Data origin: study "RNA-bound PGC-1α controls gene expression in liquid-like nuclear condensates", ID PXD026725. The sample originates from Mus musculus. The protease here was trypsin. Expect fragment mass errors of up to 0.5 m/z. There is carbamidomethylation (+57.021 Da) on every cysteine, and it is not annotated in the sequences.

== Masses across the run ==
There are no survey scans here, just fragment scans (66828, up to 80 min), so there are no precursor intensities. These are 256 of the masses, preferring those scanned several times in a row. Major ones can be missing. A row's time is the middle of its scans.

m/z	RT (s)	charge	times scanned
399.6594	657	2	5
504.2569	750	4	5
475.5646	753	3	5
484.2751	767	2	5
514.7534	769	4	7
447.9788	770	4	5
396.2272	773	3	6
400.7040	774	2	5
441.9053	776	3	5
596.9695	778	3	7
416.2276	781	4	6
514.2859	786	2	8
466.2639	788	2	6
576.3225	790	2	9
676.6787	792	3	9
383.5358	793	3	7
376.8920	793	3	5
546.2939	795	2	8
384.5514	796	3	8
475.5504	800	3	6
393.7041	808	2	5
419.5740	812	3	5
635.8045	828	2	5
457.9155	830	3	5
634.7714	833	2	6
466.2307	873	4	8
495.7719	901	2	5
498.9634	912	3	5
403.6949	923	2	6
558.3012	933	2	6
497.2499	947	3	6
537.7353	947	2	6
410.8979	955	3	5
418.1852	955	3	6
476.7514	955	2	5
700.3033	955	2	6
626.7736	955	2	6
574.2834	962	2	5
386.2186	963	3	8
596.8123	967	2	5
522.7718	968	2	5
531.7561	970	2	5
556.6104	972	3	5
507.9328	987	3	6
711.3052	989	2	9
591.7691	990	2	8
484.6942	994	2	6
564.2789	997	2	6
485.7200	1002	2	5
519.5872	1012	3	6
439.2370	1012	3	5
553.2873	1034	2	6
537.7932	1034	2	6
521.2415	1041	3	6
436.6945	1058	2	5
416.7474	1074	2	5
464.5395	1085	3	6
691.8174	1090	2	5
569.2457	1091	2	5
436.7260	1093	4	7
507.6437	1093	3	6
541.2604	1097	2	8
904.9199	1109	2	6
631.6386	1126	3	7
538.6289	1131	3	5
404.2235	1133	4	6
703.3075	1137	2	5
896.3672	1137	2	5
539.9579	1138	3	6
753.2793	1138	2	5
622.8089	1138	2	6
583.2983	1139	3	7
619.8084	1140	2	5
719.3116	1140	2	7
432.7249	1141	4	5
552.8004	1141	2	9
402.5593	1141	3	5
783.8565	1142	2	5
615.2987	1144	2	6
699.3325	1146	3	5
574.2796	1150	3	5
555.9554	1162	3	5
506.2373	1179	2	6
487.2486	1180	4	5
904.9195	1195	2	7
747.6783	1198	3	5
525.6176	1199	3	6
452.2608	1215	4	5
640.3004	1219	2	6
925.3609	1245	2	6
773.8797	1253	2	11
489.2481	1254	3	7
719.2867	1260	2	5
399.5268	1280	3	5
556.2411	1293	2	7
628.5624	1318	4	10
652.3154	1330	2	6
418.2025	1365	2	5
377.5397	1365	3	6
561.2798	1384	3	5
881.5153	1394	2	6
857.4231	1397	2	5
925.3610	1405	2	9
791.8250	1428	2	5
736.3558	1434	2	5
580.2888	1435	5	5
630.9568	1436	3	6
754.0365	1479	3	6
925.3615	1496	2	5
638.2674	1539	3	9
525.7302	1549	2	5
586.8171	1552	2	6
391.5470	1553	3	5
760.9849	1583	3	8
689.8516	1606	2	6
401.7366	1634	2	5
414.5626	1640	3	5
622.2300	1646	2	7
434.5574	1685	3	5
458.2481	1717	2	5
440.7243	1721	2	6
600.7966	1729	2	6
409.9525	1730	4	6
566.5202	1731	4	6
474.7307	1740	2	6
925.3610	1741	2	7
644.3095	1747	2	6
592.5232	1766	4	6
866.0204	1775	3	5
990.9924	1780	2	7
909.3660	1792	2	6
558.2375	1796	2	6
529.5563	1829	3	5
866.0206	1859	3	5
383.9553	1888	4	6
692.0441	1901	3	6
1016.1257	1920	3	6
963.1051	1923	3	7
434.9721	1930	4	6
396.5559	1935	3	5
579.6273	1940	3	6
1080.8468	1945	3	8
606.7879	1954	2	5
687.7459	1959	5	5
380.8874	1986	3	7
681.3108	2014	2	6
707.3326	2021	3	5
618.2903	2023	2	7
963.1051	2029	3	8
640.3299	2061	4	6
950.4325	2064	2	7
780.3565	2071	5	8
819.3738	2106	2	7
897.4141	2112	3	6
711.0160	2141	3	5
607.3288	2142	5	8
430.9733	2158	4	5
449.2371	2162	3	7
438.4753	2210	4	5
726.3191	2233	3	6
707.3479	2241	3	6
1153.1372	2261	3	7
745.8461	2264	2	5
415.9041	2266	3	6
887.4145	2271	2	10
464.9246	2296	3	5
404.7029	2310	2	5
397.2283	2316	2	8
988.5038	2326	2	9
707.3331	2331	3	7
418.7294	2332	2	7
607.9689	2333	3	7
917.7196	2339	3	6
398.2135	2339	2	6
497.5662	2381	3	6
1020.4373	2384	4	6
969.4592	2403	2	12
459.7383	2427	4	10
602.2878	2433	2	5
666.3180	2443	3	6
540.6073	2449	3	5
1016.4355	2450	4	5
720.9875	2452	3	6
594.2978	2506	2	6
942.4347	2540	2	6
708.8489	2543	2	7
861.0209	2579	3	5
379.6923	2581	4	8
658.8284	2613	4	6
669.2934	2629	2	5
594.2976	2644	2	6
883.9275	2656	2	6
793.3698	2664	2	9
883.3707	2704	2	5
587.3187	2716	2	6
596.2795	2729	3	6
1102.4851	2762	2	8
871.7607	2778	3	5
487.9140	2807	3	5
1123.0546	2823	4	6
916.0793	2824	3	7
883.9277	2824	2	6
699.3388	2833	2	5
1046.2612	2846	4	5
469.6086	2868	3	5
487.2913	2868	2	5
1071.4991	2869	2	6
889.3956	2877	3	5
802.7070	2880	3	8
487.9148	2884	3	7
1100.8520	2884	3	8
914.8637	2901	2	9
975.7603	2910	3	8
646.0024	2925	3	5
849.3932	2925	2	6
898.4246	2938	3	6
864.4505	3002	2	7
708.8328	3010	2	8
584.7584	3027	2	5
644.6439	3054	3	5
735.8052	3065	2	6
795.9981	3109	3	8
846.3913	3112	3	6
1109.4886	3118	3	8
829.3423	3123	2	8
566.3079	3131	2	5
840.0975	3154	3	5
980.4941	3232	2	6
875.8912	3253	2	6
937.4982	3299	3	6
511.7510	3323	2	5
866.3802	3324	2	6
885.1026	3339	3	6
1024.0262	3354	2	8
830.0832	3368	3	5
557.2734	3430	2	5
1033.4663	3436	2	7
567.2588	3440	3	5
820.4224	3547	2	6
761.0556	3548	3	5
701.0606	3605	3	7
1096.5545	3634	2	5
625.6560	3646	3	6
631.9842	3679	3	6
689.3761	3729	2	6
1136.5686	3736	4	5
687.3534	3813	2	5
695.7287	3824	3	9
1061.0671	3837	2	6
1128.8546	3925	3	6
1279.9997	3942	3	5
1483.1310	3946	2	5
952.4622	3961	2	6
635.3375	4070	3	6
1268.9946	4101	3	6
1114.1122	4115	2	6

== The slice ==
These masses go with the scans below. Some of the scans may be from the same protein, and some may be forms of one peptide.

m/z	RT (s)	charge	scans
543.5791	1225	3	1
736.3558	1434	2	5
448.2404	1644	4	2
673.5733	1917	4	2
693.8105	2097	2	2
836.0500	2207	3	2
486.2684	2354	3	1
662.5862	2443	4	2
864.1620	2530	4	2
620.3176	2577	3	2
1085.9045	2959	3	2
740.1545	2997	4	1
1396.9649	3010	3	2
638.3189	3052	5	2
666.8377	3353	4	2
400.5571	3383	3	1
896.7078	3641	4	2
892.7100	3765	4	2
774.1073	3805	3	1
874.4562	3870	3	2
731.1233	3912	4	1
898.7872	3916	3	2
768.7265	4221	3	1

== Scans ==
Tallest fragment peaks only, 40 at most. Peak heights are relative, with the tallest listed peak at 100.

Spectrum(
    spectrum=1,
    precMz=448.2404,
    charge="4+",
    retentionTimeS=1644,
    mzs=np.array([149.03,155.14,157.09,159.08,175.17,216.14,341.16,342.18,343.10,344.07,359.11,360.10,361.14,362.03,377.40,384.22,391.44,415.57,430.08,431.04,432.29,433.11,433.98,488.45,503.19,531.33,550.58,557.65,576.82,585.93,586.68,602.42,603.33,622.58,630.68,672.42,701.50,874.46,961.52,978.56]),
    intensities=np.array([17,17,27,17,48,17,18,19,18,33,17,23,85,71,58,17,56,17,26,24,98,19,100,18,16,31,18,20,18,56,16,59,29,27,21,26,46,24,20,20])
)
Possible peptides:
1. ALRSEDSDSKVAVASVR | confident, 99%
From: Ribosomal oxygenase 1 (Riox1, Q9JJF3)
Annotated peaks: 432.29 is y4 | 361.14 is y3 | 602.42 is y6 | 585.93 is b11-H2O^2 | 175.17 is y1 | 701.50 is y7 | 531.33 is y5 | 603.33 is y6 13C | 157.09 is y1-H2O or a2 | 672.42 is b6 | 874.46 is b8 | 630.68 is b12^2 | 961.52 is b9 | 433.11 is y4 13C | 341.16 is b3 | 415.57 is y8^2

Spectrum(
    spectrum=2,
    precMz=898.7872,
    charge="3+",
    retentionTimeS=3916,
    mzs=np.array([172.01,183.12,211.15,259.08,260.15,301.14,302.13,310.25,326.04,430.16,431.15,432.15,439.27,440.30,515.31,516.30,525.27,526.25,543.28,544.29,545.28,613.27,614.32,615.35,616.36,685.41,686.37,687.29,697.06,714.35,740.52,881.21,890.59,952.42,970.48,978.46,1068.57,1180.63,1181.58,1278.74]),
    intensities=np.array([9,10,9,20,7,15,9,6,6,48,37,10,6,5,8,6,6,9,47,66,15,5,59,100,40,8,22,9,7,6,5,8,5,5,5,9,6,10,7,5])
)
Possible peptides:
1. AKGEDTM[+15.9949]SAAPLLDPIVQQFGQFSK | probable, 90%
From: Death-inducer obliterator 1 (Dido1, Q8C9B9)
Annotated peaks: 183.12 is b2-NH3 | 978.46 is b10 | 172.01 is a2 | 1068.57 is y9 | 1278.74 is y11 | 952.42 is y8-NH3

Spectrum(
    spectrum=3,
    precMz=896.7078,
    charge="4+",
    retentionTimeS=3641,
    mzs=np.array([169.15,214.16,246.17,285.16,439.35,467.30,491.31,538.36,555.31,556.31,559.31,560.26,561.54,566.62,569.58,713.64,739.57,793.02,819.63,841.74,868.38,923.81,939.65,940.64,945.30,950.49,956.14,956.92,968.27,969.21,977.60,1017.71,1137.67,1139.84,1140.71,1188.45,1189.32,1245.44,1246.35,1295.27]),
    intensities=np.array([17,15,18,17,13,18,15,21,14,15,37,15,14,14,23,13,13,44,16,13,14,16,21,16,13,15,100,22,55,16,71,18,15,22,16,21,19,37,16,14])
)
Possible peptides:
1. AAAAATVVPPM[+15.9949]VGGPPFVGPVGFGPADRGHLDSPEAR | probable, 90%
From: RNA-binding protein 42 (Rbm42, Q91V81)
Annotated peaks: 977.60 is y29^3 | 968.27 is y19^2 | 559.31 is y5 | 1245.44 is y25^2 | 569.58 is y10^2 | 1139.84 is y22^2 | 1188.45 is y23^2 | 939.65 is y18^2 | 538.36 is b7-H2O | 246.17 is y2 | 1017.71 is y20^2 | 285.16 is b4 | 560.26 is y5 13C | 556.31 is b7 | 1137.67 is y10 | 214.16 is b3 | 491.31 is y9^2 | 439.35 is b6-H2O | 739.57 is y14^2 | 841.74 is y16^2

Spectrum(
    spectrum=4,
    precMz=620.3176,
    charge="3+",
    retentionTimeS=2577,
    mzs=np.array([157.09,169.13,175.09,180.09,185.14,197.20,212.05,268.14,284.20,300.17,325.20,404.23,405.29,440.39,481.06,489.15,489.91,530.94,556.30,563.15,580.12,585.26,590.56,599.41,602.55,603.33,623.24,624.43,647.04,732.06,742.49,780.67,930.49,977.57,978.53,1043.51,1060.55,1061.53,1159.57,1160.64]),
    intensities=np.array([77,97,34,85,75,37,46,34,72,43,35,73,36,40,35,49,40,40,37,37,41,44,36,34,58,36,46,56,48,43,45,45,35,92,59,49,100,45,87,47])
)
Possible peptides:
1. LADPAVSDLPAGKGYPCK | confident, 99%
From: Zinc finger protein 346 (Znf346, Q9R0B7)
Annotated peaks: 977.57 is y9 | 157.09 is a2 | 185.14 is b2 | 404.23 is y3 | 284.20 is y4^2 or b6^2 | 978.53 is y9 13C | 624.43 is y5 | 489.15 is y9^2 | 647.04 is y12^2 or b14^2 | 780.67 is y15^2 | 732.06 is y14^2 | 300.17 is b3

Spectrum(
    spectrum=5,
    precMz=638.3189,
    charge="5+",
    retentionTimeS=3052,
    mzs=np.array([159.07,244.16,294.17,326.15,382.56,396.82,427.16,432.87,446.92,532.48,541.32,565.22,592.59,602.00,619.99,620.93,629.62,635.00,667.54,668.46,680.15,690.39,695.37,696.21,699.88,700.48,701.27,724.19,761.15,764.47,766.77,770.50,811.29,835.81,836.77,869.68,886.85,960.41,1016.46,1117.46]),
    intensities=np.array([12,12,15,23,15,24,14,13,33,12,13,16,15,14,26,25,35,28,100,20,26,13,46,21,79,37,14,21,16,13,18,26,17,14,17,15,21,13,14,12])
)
Possible peptides:
1. CEHPGNPVSLPLDTSHLPTAGDGAARPAPPR | probable, 90%
From: Death-inducer obliterator 1 (Dido1, Q8C9B9)
Annotated peaks: 667.54 is y20^3 or y14^2 | 699.88 is y21^3 | 695.37 is b6 | 629.62 is y19^3 | 635.00 is parent-H2O^5 | 396.82 is b7^2 | 724.19 is y15^2 | 886.85 is y18^2 | 696.21 is b6 13C | 427.16 is b3 | 764.47 is y7 | 960.41 is b9-H2O

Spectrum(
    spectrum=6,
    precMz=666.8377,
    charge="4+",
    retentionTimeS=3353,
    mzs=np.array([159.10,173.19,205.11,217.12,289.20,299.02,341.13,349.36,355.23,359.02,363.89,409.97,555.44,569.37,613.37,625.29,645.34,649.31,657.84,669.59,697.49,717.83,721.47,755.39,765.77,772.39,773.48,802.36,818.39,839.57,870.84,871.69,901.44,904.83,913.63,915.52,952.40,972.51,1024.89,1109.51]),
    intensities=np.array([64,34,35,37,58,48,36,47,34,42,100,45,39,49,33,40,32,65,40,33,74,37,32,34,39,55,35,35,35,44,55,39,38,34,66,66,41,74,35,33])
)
Possible peptides:
1. FGAQKPPIPSLFSGQHGPPPYGDNR | probable, 90%
From: Death-inducer obliterator 1 (Dido1, Q8C9B9)
Annotated peaks: 363.89 is b7^2 | 972.51 is y9 | 915.52 is y8 | 913.63 is y17^2 | 289.20 is y2 | 839.57 is b8 | 205.11 is b2 | 818.39 is y7 | 1109.51 is y10 | 721.47 is y6

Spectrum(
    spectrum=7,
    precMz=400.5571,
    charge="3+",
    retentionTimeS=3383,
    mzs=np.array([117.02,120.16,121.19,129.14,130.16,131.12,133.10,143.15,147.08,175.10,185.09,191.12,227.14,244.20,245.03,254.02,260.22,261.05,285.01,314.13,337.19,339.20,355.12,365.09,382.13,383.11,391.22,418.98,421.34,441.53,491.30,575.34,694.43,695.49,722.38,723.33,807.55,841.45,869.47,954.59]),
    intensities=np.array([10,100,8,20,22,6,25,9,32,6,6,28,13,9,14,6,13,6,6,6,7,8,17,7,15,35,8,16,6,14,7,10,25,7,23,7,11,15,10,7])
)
Possible peptides:
1. AFSRFPSFLK | unlikely, 25%
2. none of these | likely, 75%
From: RNA-binding protein 42 (Rbm42, Q91V81), if the peptide is right
Annotated peaks: 120.16 is imm. F | 147.08 is y1 | 191.12 is a2 | 130.16 is y1-NH3 | 129.14 is y1-H2O | 260.22 is y2 | 491.30 is y8^2

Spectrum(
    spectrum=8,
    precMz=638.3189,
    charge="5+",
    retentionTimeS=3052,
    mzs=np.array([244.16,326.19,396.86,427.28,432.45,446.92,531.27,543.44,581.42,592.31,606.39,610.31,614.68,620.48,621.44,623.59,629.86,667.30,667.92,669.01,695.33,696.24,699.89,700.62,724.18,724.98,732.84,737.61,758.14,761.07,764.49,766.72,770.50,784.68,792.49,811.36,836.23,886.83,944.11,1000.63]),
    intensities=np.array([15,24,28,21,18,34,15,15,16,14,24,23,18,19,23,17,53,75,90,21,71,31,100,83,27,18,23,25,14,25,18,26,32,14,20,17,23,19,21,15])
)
The same precursor as scan 5 and at about the same time. Shared peaks include scan 5's b3, b6, b7^2, y7, y15^2, y18^2, y19^3 and y21^3.
Possible peptides:
1. CEHPGNPVSLPLDTSHLPTAGDGAARPAPPR | confident, 99%
From: Death-inducer obliterator 1 (Dido1, Q8C9B9)
Annotated peaks: 699.89 is y21^3 | 695.33 is b6 | 629.86 is y19^3 | 696.24 is b6 13C | 396.86 is b7^2 | 724.18 is y15^2 | 737.61 is y22^3 | 836.23 is y17^2 | 427.28 is b3 | 944.11 is y19^2 | 792.49 is b7 or y16^2 | 886.83 is y18^2 | 764.49 is y7 | 581.42 is b5 or b16^3 | 1000.63 is y20^2

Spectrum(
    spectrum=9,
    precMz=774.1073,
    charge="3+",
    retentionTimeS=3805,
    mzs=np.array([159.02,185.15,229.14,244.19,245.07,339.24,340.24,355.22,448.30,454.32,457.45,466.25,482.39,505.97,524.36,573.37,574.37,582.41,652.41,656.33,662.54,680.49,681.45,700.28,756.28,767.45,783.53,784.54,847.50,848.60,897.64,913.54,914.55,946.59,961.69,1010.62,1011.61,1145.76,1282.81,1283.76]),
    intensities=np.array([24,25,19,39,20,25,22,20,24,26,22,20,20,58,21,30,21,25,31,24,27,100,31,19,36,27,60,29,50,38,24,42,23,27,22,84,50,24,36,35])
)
Possible peptides:
1. RVLLPTPPSTTFPPSFPLQPK | probable, 90%
From: Death-inducer obliterator 1 (Dido1, Q8C9B9)
Annotated peaks: 680.49 is b6 or y12^2 | 1010.62 is y9 | 505.97 is y9^2 | 1011.61 is y9 13C | 913.54 is y8 | 244.19 is y2 | 573.37 is b11-H2O^2 | 662.54 is b6-H2O | 582.41 is y5 | 185.15 is b3^2 | 656.33 is b12^2 | 1145.76 is b11-H2O | 914.55 is y8 13C | 961.69 is b9 | 457.45 is y8^2 | 355.22 is y3-NH3 | 482.39 is b4

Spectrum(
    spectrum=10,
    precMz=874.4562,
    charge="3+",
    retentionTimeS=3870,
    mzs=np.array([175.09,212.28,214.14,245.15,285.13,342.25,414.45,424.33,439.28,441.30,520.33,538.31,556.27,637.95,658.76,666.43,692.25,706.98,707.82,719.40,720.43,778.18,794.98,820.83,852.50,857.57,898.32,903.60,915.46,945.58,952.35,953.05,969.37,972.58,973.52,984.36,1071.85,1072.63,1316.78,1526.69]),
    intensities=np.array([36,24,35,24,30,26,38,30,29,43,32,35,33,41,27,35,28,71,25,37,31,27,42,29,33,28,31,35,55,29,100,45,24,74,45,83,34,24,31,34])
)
Against scan 3, this peptide measures about 962.46 Da lighter. Recurring here: scan 3's b3, b4 and b7. Moved by the same mass, divided by the ion's charge: that scan's y10 to 175.09 (y1 here), y22^2 to 658.76 (y13^2 here), y23^2 to 706.98 (y14^2 here).
Possible peptides:
1. AAAAATVVPPM[+15.9949]VGGPPFVGPVGFGPADR | probable, 90%
From: RNA-binding protein 42 (Rbm42, Q91V81)
Annotated peaks: 952.35 is b21^2 | 984.36 is y20^2 | 972.58 is y10 | 706.98 is y14^2 | 915.46 is y9 | 973.52 is y10 13C | 719.40 is y7 | 175.09 is y1 | 538.31 is b7-H2O | 214.14 is b3 | 1526.69 is y16 | 556.27 is b7 | 285.13 is b4 | 439.28 is b6-H2O | 658.76 is y13^2

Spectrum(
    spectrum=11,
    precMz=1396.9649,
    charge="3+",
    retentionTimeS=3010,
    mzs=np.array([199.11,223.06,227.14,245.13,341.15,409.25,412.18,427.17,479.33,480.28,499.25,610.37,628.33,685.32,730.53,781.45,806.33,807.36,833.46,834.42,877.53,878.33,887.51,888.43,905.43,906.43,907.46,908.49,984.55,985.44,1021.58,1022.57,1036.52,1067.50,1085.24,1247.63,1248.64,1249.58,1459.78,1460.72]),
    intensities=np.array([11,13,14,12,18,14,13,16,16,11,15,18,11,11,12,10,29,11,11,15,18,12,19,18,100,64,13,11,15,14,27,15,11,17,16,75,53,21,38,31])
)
Possible peptides:
1. HDSSPPNAVPNTADEGIADTLPENASEPDPESTSSLNQER | possible, 60%
2. none of these | possible, 40%
From: Death-inducer obliterator 1 (Dido1, Q8C9B9), if the peptide is right
Annotated peaks: 905.43 is b9 | 1247.63 is y11 | 906.43 is b9 13C | 1248.64 is y11 13C | 1459.78 is y13 | 1460.72 is y13 13C | 806.33 is b8 | 1021.58 is y9 | 887.51 is b18^2 or b9-H2O | 427.17 is b4 | 1022.57 is y9 13C | 984.55 is b10-H2O | 409.25 is b4-H2O | 730.53 is y13^2 | 807.36 is b8 13C | 833.46 is y7

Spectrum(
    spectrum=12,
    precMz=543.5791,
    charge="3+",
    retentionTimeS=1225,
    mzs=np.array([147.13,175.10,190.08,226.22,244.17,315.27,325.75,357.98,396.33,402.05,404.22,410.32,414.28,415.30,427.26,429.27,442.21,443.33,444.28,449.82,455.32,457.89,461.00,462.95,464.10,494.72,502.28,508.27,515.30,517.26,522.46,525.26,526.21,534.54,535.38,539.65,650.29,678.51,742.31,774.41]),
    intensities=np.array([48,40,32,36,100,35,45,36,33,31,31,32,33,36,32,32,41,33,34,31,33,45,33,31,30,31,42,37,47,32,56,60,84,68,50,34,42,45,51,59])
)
Possible peptides:
1. [+42.0106]-M[+15.9949]DDKGHLSNEEAPK | confident, 99%
From: Death-inducer obliterator 1 (Dido1, Q8C9B9)
Annotated peaks: 244.17 is y2 | 774.41 is y7 | 742.31 is b6 | 147.13 is y1 | 226.22 is y2-H2O | 315.27 is y3 | 444.28 is y4 | 190.08 is b1

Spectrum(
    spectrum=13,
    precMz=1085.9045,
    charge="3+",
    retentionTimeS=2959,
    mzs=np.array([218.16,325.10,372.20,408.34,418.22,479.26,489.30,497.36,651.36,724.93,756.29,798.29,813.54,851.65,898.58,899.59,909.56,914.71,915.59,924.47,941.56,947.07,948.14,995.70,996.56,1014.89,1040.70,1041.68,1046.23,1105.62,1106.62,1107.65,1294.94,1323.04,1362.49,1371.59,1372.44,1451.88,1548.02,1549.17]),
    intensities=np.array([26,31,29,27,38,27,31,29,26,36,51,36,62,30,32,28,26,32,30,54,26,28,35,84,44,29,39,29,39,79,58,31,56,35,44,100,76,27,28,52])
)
Possible peptides:
1. APTGSTPGPQGTLPARETPAGTAVVQGPGLAAEAK | probable, 90%
From: Death-inducer obliterator 1 (Dido1, Q8C9B9)
Annotated peaks: 1371.59 is y29^2 | 813.54 is y9 | 756.29 is y8 | 1040.70 is y11 | 1046.23 is y22^2 | 418.22 is y4 | 1323.04 is y28^2 | 914.71 is y29^3 | 489.30 is y5 | 851.65 is b18-H2O^2 | 1041.68 is y11 13C | 497.36 is b6-H2O | 1014.89 is b22-H2O^2 or b22-NH3^2 | 651.36 is b8-H2O | 218.16 is y2 | 941.56 is y10

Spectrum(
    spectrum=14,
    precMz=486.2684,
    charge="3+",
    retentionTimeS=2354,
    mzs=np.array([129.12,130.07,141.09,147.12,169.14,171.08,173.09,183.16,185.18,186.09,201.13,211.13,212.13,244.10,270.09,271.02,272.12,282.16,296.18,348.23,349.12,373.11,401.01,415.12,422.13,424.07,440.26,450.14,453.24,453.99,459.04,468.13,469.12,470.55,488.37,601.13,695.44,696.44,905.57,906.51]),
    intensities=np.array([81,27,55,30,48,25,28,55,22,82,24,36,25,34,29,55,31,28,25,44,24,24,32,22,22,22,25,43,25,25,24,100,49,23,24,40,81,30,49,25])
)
Possible peptides:
1. ANAPPTPLPLHSNK | probable, 90%
From: WAS/WASL-interacting protein family member 2 (Wipf2, Q6PEV3)
Annotated peaks: 186.09 is b2 | 129.12 is y1-H2O | 695.44 is y6 | 905.57 is y8 | 169.14 is b2-NH3 | 348.23 is y3 | 601.13 is y11^2 | 401.01 is y11^3 | 147.12 is y1 | 696.44 is y6 13C | 453.24 is y8^2 | 906.51 is y8 13C

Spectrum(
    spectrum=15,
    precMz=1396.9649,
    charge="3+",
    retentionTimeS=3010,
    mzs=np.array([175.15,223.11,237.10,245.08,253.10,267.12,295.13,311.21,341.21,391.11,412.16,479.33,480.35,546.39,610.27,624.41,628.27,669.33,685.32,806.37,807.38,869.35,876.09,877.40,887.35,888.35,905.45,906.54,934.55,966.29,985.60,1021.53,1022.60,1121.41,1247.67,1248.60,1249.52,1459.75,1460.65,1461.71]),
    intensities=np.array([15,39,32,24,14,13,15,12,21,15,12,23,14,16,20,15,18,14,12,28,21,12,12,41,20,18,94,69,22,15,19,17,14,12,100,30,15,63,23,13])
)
Possible peptides:
1. HDSSPPNAVPNTADEGIADTLPENASEPDPESTSSLNQER | probable, 90%
From: Death-inducer obliterator 1 (Dido1, Q8C9B9)
Annotated peaks: 1247.67 is y11 | 905.45 is b9 | 906.54 is b9 13C | 1459.75 is y13 | 1248.60 is y11 13C | 806.37 is b8 | 1460.65 is y13 13C | 934.55 is y8 | 887.35 is b18^2 or b9-H2O | 985.60 is b10-NH3 | 1021.53 is y9 | 546.39 is y4 | 624.41 is y11^2 | 175.15 is y1 | 1022.60 is y9 13C | 253.10 is b2 | 311.21 is b6^2

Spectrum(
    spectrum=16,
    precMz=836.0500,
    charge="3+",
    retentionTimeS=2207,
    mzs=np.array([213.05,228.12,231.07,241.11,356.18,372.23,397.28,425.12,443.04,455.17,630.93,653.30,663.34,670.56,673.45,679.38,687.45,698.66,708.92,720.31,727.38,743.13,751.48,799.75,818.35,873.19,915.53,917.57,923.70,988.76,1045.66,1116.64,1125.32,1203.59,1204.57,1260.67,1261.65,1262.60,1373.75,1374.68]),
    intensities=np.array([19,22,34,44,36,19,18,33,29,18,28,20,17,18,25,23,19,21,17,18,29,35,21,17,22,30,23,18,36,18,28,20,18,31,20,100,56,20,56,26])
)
Possible peptides:
1. EEDSAETGSVQIGSAEQDRPLCK | probable, 90%
From: Death-inducer obliterator 1 (Dido1, Q8C9B9)
Annotated peaks: 1260.67 is y11 | 1261.65 is y11 13C | 1373.75 is y12 | 241.11 is b2-H2O | 356.18 is b3-H2O | 923.70 is y17^2 | 231.07 is a2 | 1203.59 is y10 | 873.19 is y16^2 | 1045.66 is y8 | 630.93 is y11^2 | 1374.68 is y12 13C | 673.45 is y5 | 751.48 is y13^2 | 1204.57 is y10 13C | 1116.64 is y9 | 687.45 is y12^2 | 917.57 is b18^2

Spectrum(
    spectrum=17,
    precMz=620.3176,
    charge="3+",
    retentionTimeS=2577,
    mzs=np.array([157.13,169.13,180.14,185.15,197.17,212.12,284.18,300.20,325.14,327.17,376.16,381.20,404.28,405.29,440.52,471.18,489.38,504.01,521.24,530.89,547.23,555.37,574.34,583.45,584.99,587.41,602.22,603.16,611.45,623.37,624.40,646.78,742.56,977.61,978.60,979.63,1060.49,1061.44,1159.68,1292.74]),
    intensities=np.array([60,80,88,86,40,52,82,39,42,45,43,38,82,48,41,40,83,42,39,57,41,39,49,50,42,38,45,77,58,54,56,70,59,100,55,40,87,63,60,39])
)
The same precursor as scan 4 and at about the same time. Shared peaks include scan 4's b2, b3, y3, y5, y9 and y9^2.
Possible peptides:
1. LADPAVSDLPAGKGYPCK | confident, 99%
From: Zinc finger protein 346 (Znf346, Q9R0B7)
Annotated peaks: 977.61 is y9 | 185.15 is b2 | 489.38 is y9^2 | 404.28 is y3 | 646.78 is y12^2 or b14^2 | 157.13 is a2 | 624.40 is y5 | 978.60 is y9 13C | 1292.74 is y12 or b14 | 300.20 is b3

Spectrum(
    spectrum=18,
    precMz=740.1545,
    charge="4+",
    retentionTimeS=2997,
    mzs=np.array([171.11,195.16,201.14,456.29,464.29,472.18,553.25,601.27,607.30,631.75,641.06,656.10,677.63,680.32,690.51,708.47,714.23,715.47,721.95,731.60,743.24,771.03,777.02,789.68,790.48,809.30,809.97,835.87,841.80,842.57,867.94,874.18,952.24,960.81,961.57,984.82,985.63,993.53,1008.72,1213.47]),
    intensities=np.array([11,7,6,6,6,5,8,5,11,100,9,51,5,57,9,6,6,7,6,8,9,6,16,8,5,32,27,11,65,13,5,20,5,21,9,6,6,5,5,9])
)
Possible peptides:
1. GLAPPPPTSATPSLLSNRPPPPAREPPSR | probable, 90%
From: WAS/WASL-interacting protein family member 2 (Wipf2, Q6PEV3)
Annotated peaks: 841.80 is y24^3 | 809.30 is y23^3 | 874.18 is y25^3 | 777.02 is y22^3 | 171.11 is b2 | 835.87 is y15^2 | 1213.47 is y23^2 | 743.24 is y21^3 | 690.51 is y19^3 | 731.60 is b8 | 984.82 is y18^2 | 456.29 is y4 | 714.23 is y20^3

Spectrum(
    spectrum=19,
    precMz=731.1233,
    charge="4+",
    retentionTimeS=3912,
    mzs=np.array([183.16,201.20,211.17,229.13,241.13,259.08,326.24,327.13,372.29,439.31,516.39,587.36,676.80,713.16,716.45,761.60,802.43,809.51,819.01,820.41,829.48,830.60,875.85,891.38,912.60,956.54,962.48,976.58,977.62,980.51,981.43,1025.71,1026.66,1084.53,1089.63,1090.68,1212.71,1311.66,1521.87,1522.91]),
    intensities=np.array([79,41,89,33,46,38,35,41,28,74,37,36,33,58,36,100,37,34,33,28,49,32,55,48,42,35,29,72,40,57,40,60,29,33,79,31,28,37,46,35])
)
Possible peptides:
1. AKGEDTMSAAPLLDPIVQQFGQFSKDK | probable, 90%
From: Death-inducer obliterator 1 (Dido1, Q8C9B9)
Annotated peaks: 761.60 is y13^2 | 713.16 is y12^2 | 980.51 is y17^2 | 875.85 is y15^2 | 891.38 is b9 | 1521.87 is y13 | 1311.66 is y11 | 956.54 is y8 | 1522.91 is y13 13C | 809.51 is y7 | 1084.53 is y9 | 229.13 is a3 | 819.01 is y14^2 | 962.48 is b10 | 820.41 is b8 | 1212.71 is y10 | 372.29 is y3-H2O

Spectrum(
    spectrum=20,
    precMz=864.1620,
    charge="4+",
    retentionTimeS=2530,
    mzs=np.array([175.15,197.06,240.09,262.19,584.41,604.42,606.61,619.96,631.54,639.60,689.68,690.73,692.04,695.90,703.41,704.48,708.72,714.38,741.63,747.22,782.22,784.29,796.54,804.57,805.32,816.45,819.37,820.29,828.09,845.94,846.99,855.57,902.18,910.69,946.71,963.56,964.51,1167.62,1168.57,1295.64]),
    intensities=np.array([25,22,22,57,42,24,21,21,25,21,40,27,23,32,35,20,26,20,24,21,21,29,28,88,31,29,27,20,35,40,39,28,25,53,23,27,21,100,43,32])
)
Possible peptides:
1. SSLGKTELFSQEQQAPDPSQGAPNTNHNLDSR | probable, 90%
From: Death-inducer obliterator 1 (Dido1, Q8C9B9)
Annotated peaks: 1167.62 is y10 | 804.57 is y15^2 | 262.19 is y2 | 910.69 is y17^2 | 1168.57 is y10 13C | 584.41 is y10^2 | 703.41 is b7 | 1295.64 is y12 | 816.45 is b8 | 855.57 is y7 | 963.56 is b9 | 175.15 is y1 or b2 | 604.42 is y5 | 964.51 is b9 13C | 619.96 is y11^2 | 704.48 is b7 13C

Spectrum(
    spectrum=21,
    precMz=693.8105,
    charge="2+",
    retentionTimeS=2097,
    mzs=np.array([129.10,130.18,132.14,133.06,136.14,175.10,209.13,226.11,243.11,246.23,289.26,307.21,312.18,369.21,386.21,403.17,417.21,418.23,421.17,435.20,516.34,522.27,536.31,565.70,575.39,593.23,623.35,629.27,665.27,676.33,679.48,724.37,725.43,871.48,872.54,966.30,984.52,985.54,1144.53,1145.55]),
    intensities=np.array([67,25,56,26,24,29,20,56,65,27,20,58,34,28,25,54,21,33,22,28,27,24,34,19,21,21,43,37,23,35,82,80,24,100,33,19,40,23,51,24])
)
Possible peptides:
1. NQCLFTSTQCK | confident, 99%
From: Zinc finger protein 346 (Znf346, Q9R0B7)
Annotated peaks: 871.48 is y7 | 724.37 is y6 | 129.10 is y1-H2O | 243.11 is b2 | 307.21 is y2 | 226.11 is b2-NH3 | 403.17 is b3 | 1144.53 is y9 | 623.35 is y5 | 984.52 is y8 | 536.31 is y4 | 312.18 is y5^2 | 418.23 is y3-NH3 | 872.54 is y7 13C | 435.20 is y3 | 516.34 is b4 | 386.21 is b3-NH3 | 725.43 is y6 13C | 1145.55 is y9 13C | 985.54 is y8 13C | 417.21 is y3-H2O | 289.26 is y2-H2O

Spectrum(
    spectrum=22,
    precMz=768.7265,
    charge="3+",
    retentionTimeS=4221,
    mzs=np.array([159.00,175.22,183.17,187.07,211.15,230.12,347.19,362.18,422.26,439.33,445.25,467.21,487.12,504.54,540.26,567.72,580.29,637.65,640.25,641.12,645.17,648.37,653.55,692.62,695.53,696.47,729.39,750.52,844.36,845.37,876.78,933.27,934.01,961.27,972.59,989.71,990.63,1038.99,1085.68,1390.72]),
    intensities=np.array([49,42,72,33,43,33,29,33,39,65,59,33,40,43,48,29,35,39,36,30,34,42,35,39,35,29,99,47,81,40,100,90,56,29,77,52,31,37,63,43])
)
Possible peptides:
1. SAAPLLDVFSSMLKDTTSQHR | confident, 99%
From: Death-inducer obliterator 1 (Dido1, Q8C9B9)
Annotated peaks: 876.78 is y15^2 | 729.39 is y6 | 933.27 is y16^2 or b18^2 | 844.36 is y7 | 972.59 is y8 | 1085.68 is y9 | 989.71 is y17^2 | 159.00 is b2 | 1390.72 is y12 | 175.22 is y1 | 845.37 is y7 13C | 422.26 is y3-H2O or b5-H2O | 692.62 is y18^3 | 230.12 is b3

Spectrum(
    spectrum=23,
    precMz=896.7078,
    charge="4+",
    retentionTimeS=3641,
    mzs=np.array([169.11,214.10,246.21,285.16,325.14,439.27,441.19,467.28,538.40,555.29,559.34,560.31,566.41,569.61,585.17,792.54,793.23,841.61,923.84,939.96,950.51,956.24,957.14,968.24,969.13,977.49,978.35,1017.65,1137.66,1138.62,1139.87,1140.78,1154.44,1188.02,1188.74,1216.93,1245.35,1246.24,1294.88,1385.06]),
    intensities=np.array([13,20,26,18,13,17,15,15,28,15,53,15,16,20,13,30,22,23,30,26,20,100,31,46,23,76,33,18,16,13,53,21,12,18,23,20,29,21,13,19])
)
The same precursor as scan 3 and at about the same time. The peaks in common include that scan's y16^2, y18^2, y19^2, y20^2, y22^2, y23^2, y25^2 and y29^3.
Possible peptides:
1. AAAAATVVPPM[+15.9949]VGGPPFVGPVGFGPADRGHLDSPEAR | probable, 90%
From: RNA-binding protein 42 (Rbm42, Q91V81)
Annotated peaks: 977.49 is y29^3 | 1139.87 is y22^2 | 559.34 is y5 | 968.24 is y19^2 | 792.54 is y23^3 | 1245.35 is y25^2 | 538.40 is b7-H2O | 939.96 is y18^2 | 246.21 is y2 | 841.61 is y16^2 | 569.61 is y10^2 | 1216.93 is y24^2 | 214.10 is b3 | 285.16 is b4 | 1188.02 is y23^2 | 1017.65 is y20^2 | 439.27 is b6-H2O | 1137.66 is y10 | 560.31 is y5 13C | 1138.62 is y10 13C | 1294.88 is y26^2

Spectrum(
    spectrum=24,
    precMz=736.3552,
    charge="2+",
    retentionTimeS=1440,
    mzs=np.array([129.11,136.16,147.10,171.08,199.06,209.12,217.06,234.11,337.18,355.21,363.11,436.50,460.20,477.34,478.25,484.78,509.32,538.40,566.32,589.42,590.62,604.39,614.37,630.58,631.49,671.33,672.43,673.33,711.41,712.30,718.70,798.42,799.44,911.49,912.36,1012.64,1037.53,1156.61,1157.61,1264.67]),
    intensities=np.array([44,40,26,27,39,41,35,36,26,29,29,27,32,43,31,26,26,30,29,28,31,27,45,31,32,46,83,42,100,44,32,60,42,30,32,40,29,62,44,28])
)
Possible peptides:
1. ESVGSTLSPHQDSK | confident, 99%
From: Death-inducer obliterator 1 (Dido1, Q8C9B9)
Annotated peaks: 711.41 is y6 | 1156.61 is y11 | 798.42 is y7 | 614.37 is y5 | 712.30 is y6 13C | 1157.61 is y11 13C | 129.11 is y1-H2O | 477.34 is y4 | 1012.64 is y9 | 199.06 is b2-H2O | 234.11 is y2 | 217.06 is b2 | 460.20 is b5 | 911.49 is y8 | 355.21 is b4-H2O | 147.10 is y1

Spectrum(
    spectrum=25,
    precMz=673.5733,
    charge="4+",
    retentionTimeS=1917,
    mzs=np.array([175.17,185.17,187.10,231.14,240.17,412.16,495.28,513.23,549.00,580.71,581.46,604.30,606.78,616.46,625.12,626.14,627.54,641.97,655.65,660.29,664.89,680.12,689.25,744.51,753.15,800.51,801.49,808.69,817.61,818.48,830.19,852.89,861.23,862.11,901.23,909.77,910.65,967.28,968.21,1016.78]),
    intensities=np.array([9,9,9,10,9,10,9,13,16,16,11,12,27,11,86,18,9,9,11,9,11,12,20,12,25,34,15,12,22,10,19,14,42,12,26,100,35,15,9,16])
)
Possible peptides:
1. EGAGDTEVDPSEQQPQQHNLSLRR | probable, 90%
From: Death-inducer obliterator 1 (Dido1, Q8C9B9)
Annotated peaks: 909.77 is y15^2 | 625.12 is y10^2 | 861.23 is y14^2 | 606.78 is y15^3 | 753.15 is y12^2 | 817.61 is y13^2 | 1016.78 is y17^2 | 967.28 is y16^2 or b18^2 | 513.23 is b6-H2O or y4-H2O | 412.16 is b5-H2O | 187.10 is b2 | 175.17 is y1 | 240.17 is b3-H2O | 660.29 is b7

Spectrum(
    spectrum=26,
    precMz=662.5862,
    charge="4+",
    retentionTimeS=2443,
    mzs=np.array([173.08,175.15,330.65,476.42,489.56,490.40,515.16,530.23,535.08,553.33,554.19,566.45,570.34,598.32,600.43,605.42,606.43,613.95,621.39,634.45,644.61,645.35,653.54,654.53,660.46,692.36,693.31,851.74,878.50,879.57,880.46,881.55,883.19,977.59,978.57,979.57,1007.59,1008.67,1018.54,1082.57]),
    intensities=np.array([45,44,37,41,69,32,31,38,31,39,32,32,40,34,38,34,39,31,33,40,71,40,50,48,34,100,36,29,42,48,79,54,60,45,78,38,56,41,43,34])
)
Possible peptides:
1. AFHTLLAEPGRPHDVQSVSETAER | probable, 90%
From: Death-inducer obliterator 1 (Dido1, Q8C9B9)
Annotated peaks: 692.36 is y6 | 978.57 is b18^2 | 883.19 is y16^2 | 175.15 is y1 | 878.50 is y8 | 476.42 is y4 | 570.34 is b5 | 693.31 is y6 13C | 605.42 is y5

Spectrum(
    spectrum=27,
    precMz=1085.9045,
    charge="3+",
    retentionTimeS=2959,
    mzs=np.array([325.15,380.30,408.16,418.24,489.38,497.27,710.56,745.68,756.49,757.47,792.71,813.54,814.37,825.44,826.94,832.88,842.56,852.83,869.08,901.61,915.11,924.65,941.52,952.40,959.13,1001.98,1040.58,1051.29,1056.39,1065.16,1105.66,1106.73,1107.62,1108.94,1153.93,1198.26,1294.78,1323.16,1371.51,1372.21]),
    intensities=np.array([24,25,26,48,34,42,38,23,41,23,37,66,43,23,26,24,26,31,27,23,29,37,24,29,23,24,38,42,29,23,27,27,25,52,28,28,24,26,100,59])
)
Same precursor as scan 13 and at about the same time. Recurring here: that scan's y4, y5, y8, y9, y10, y11, y28^2 and y29^2.
Possible peptides:
1. APTGSTPGPQGTLPARETPAGTAVVQGPGLAAEAK | probable, 90%
From: Death-inducer obliterator 1 (Dido1, Q8C9B9)
Annotated peaks: 1371.51 is y29^2 | 813.54 is y9 | 1108.94 is b24^2 | 418.24 is y4 | 814.37 is y9 13C | 497.27 is b6-H2O | 756.49 is y8 | 1040.58 is y11 | 489.38 is y5 | 1323.16 is y28^2 | 941.52 is y10 | 757.47 is y8 13C | 745.68 is b16^2

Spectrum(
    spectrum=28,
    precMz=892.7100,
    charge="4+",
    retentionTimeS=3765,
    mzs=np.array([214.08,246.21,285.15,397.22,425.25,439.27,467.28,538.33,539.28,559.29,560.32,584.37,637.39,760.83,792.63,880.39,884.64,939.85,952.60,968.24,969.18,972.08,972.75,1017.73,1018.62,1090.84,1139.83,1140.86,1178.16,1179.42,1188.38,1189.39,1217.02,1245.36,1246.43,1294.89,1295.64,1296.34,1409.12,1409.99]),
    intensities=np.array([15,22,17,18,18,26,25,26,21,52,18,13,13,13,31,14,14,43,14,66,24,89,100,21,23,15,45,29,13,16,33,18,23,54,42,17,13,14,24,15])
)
Against scan 3, this peptide measures about 15.99 Da lighter. The peaks in common include that scan's b4, y2, y5, y19^2, y20^2, y22^2, y23^2 and y25^2. Shifted by that mass, divided by the ion's charge: that scan's y29^3 to 972.08.
Possible peptides:
1. AAAAATVVPPMVGGPPFVGPVGFGPADRGHLDSPEAR | probable, 90%
From: RNA-binding protein 42 (Rbm42, Q91V81)
Annotated peaks: 972.75 is b22^2 | 972.08 is y29^3 | 968.24 is y19^2 | 1245.36 is y25^2 | 559.29 is y5 | 1139.83 is y22^2 | 939.85 is y18^2 or y28^3 | 1188.38 is y23^2 | 792.63 is y23^3 | 538.33 is b7-H2O | 439.27 is b6-H2O | 1409.12 is y28^2 | 1217.02 is y24^2 | 246.21 is y2 | 1017.73 is y20^2 | 425.25 is b10^2 | 560.32 is y5 13C | 1294.89 is y26^2 | 285.15 is b4 | 1090.84 is y21^2 | 214.08 is b3 | 952.60 is a11 | 637.39 is b8-H2O

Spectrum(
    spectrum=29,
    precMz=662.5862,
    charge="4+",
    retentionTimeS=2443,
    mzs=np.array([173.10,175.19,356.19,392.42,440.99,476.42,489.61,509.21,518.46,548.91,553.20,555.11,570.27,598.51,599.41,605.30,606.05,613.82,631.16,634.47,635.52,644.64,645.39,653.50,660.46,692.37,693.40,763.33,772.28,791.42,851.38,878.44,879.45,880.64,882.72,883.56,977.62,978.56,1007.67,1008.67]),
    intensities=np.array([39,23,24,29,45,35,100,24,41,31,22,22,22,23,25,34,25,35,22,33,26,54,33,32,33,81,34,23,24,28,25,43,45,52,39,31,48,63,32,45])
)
The same precursor as scan 26 and at about the same time. The peaks in common include that scan's b5, b18^2, y1, y4, y5, y6 and y8.
Possible peptides:
1. AFHTLLAEPGRPHDVQSVSETAER | probable, 90%
From: Death-inducer obliterator 1 (Dido1, Q8C9B9)
Annotated peaks: 692.37 is y6 | 978.56 is b18^2 | 878.44 is y8 | 476.42 is y4 | 693.40 is y6 13C | 605.30 is y5 | 791.42 is y7 | 772.28 is b14^2 | 356.19 is b3 | 763.33 is b14-H2O^2 or b14-NH3^2 | 175.19 is y1 | 570.27 is b5

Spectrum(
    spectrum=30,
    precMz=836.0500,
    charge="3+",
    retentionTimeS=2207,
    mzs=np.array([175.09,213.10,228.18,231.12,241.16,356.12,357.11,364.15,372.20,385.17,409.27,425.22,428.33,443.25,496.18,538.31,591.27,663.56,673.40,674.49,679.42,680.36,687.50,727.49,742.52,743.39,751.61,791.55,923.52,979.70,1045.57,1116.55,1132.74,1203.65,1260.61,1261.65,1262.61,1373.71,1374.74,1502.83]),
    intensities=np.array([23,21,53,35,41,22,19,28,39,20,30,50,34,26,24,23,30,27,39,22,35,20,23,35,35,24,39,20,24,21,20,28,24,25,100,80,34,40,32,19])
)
Same precursor as scan 16 and at about the same time. Shared peaks include scan 16's y8, y9, y10, y11, y12, y12^2, y13^2 and y17^2.
Possible peptides:
1. EEDSAETGSVQIGSAEQDRPLCK | probable, 90%
From: Death-inducer obliterator 1 (Dido1, Q8C9B9)
Annotated peaks: 1260.61 is y11 | 1261.65 is y11 13C | 241.16 is b2-H2O | 1373.71 is y12 | 673.40 is y5 | 751.61 is y13^2 | 742.52 is y13-H2O^2 | 231.12 is a2 | 1374.74 is y12 13C | 1116.55 is y9 | 443.25 is b4-H2O | 1203.65 is y10 | 923.52 is y17^2 | 687.50 is y12^2 | 356.12 is b3-H2O | 674.49 is y5 13C | 1045.57 is y8

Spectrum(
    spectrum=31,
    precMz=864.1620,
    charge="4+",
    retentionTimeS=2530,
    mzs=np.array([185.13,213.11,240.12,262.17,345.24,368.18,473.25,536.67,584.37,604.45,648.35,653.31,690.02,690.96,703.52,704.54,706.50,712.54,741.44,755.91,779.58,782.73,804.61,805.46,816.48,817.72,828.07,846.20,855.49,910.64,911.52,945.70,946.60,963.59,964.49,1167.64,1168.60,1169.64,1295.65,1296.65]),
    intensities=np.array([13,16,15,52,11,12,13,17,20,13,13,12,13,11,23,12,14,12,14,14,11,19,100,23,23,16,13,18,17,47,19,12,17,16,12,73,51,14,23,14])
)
Same precursor as scan 20 and at about the same time. Recurring here: that scan's y2, y5, y7, y10, y10^2, y12, y15^2 and y17^2.
Possible peptides:
1. SSLGKTELFSQEQQAPDPSQGAPNTNHNLDSR | confident, 99%
From: Death-inducer obliterator 1 (Dido1, Q8C9B9)
Annotated peaks: 804.61 is y15^2 | 1167.64 is y10 | 262.17 is y2 | 1168.60 is y10 13C | 910.64 is y17^2 | 1295.65 is y12 | 816.48 is b8 | 703.52 is b7 | 584.37 is y10^2 | 782.73 is b14^2 | 855.49 is y7 | 963.59 is b9 | 741.44 is y6 | 755.91 is y14^2 | 1296.65 is y12 13C | 604.45 is y5 | 648.35 is y12^2 | 704.54 is b7 13C | 712.54 is y13^2 | 964.49 is b9 13C | 345.24 is b4

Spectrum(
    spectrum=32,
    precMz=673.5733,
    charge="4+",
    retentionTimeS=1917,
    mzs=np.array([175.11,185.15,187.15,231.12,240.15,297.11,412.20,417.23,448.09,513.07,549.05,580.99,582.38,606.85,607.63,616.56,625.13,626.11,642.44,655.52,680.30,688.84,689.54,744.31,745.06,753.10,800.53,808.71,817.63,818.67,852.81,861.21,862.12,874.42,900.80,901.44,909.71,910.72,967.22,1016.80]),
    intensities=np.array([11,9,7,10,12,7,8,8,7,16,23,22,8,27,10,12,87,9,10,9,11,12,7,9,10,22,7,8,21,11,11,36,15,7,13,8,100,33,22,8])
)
Same precursor as scan 25 and at about the same time. The peaks in common include scan 25's y1, y10^2, y12^2, y13^2, y14^2, y15^2, y15^3 and y17^2.
Possible peptides:
1. EGAGDTEVDPSEQQPQQHNLSLRR | probable, 90%
From: Death-inducer obliterator 1 (Dido1, Q8C9B9)
Annotated peaks: 909.71 is y15^2 | 625.13 is y10^2 | 861.21 is y14^2 | 606.85 is y15^3 | 967.22 is y16^2 | 753.10 is y12^2 | 817.63 is y13^2 | 688.84 is y11^2 | 240.15 is b3-H2O | 175.11 is y1 | 1016.80 is y17^2 | 412.20 is b5-H2O | 808.71 is y13-H2O^2 | 874.42 is b9 | 448.09 is y7^2 | 187.15 is b2 | 297.11 is b4-H2O

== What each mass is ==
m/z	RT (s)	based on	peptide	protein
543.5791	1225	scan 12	[+42.0106]-M[+15.9949]DDKGHLSNEEAPK	Dido1
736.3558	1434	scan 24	ESVGSTLSPHQDSK	Dido1
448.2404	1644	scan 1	ALRSEDSDSKVAVASVR	Riox1
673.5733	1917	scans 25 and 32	EGAGDTEVDPSEQQPQQHNLSLRR	Dido1
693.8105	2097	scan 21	NQCLFTSTQCK	Znf346
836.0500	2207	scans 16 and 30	EEDSAETGSVQIGSAEQDRPLCK	Dido1
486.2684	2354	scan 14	ANAPPTPLPLHSNK	Wipf2
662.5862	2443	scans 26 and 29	AFHTLLAEPGRPHDVQSVSETAER	Dido1
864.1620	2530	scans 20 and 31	SSLGKTELFSQEQQAPDPSQGAPNTNHNLDSR	Dido1
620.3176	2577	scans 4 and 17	LADPAVSDLPAGKGYPCK	Znf346
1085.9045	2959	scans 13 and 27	APTGSTPGPQGTLPARETPAGTAVVQGPGLAAEAK	Dido1
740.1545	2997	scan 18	GLAPPPPTSATPSLLSNRPPPPAREPPSR	Wipf2
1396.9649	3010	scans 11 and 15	HDSSPPNAVPNTADEGIADTLPENASEPDPESTSSLNQER	Dido1
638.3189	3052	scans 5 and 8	CEHPGNPVSLPLDTSHLPTAGDGAARPAPPR	Dido1
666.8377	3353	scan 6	FGAQKPPIPSLFSGQHGPPPYGDNR	Dido1
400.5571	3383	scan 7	AFSRFPSFLK (only a guess)	Rbm42, if the peptide is right
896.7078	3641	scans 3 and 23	AAAAATVVPPM[+15.9949]VGGPPFVGPVGFGPADRGHLDSPEAR	Rbm42
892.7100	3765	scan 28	AAAAATVVPPMVGGPPFVGPVGFGPADRGHLDSPEAR	Rbm42
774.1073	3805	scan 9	RVLLPTPPSTTFPPSFPLQPK	Dido1
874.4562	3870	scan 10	AAAAATVVPPM[+15.9949]VGGPPFVGPVGFGPADR	Rbm42
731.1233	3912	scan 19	AKGEDTMSAAPLLDPIVQQFGQFSKDK	Dido1
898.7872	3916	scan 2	AKGEDTM[+15.9949]SAAPLLDPIVQQFGQFSK	Dido1
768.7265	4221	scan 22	SAAPLLDVFSSMLKDTTSQHR	Dido1

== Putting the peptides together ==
- Scans 2, 5, 6, 8, 9, 12, 13, 15, 16, 19, 20, 22, 24, 25, 26, 27, 29, 30, 31 and 32: 14 peptides of Death-inducer obliterator 1 (Dido1, Q8C9B9). These scans cover residues 1-14, 38-61, 191-213, 822-842, 884-923, 1329-1369, 1392-1415, 1519-1550, 1574-1608, 1632-1683 and 1813-1837 of its 2256 residues. Scan 11 may belong here too.
- Scans 3, 10, 23 and 28: 2 peptides of RNA-binding protein 42 (Rbm42, Q91V81). These scans cover residues 101-137 of its 478 residues. Scan 7 may belong here too.
- Scans 4, 17 and 21: 2 peptides of Zinc finger protein 346 (Znf346, Q9R0B7). These scans cover residues 66-76 and 225-242 of its 294 residues.
- Scans 14 and 18: 2 peptides of WAS/WASL-interacting protein family member 2 (Wipf2, Q6PEV3). These scans cover residues 186-199 and 293-321 of its 440 residues.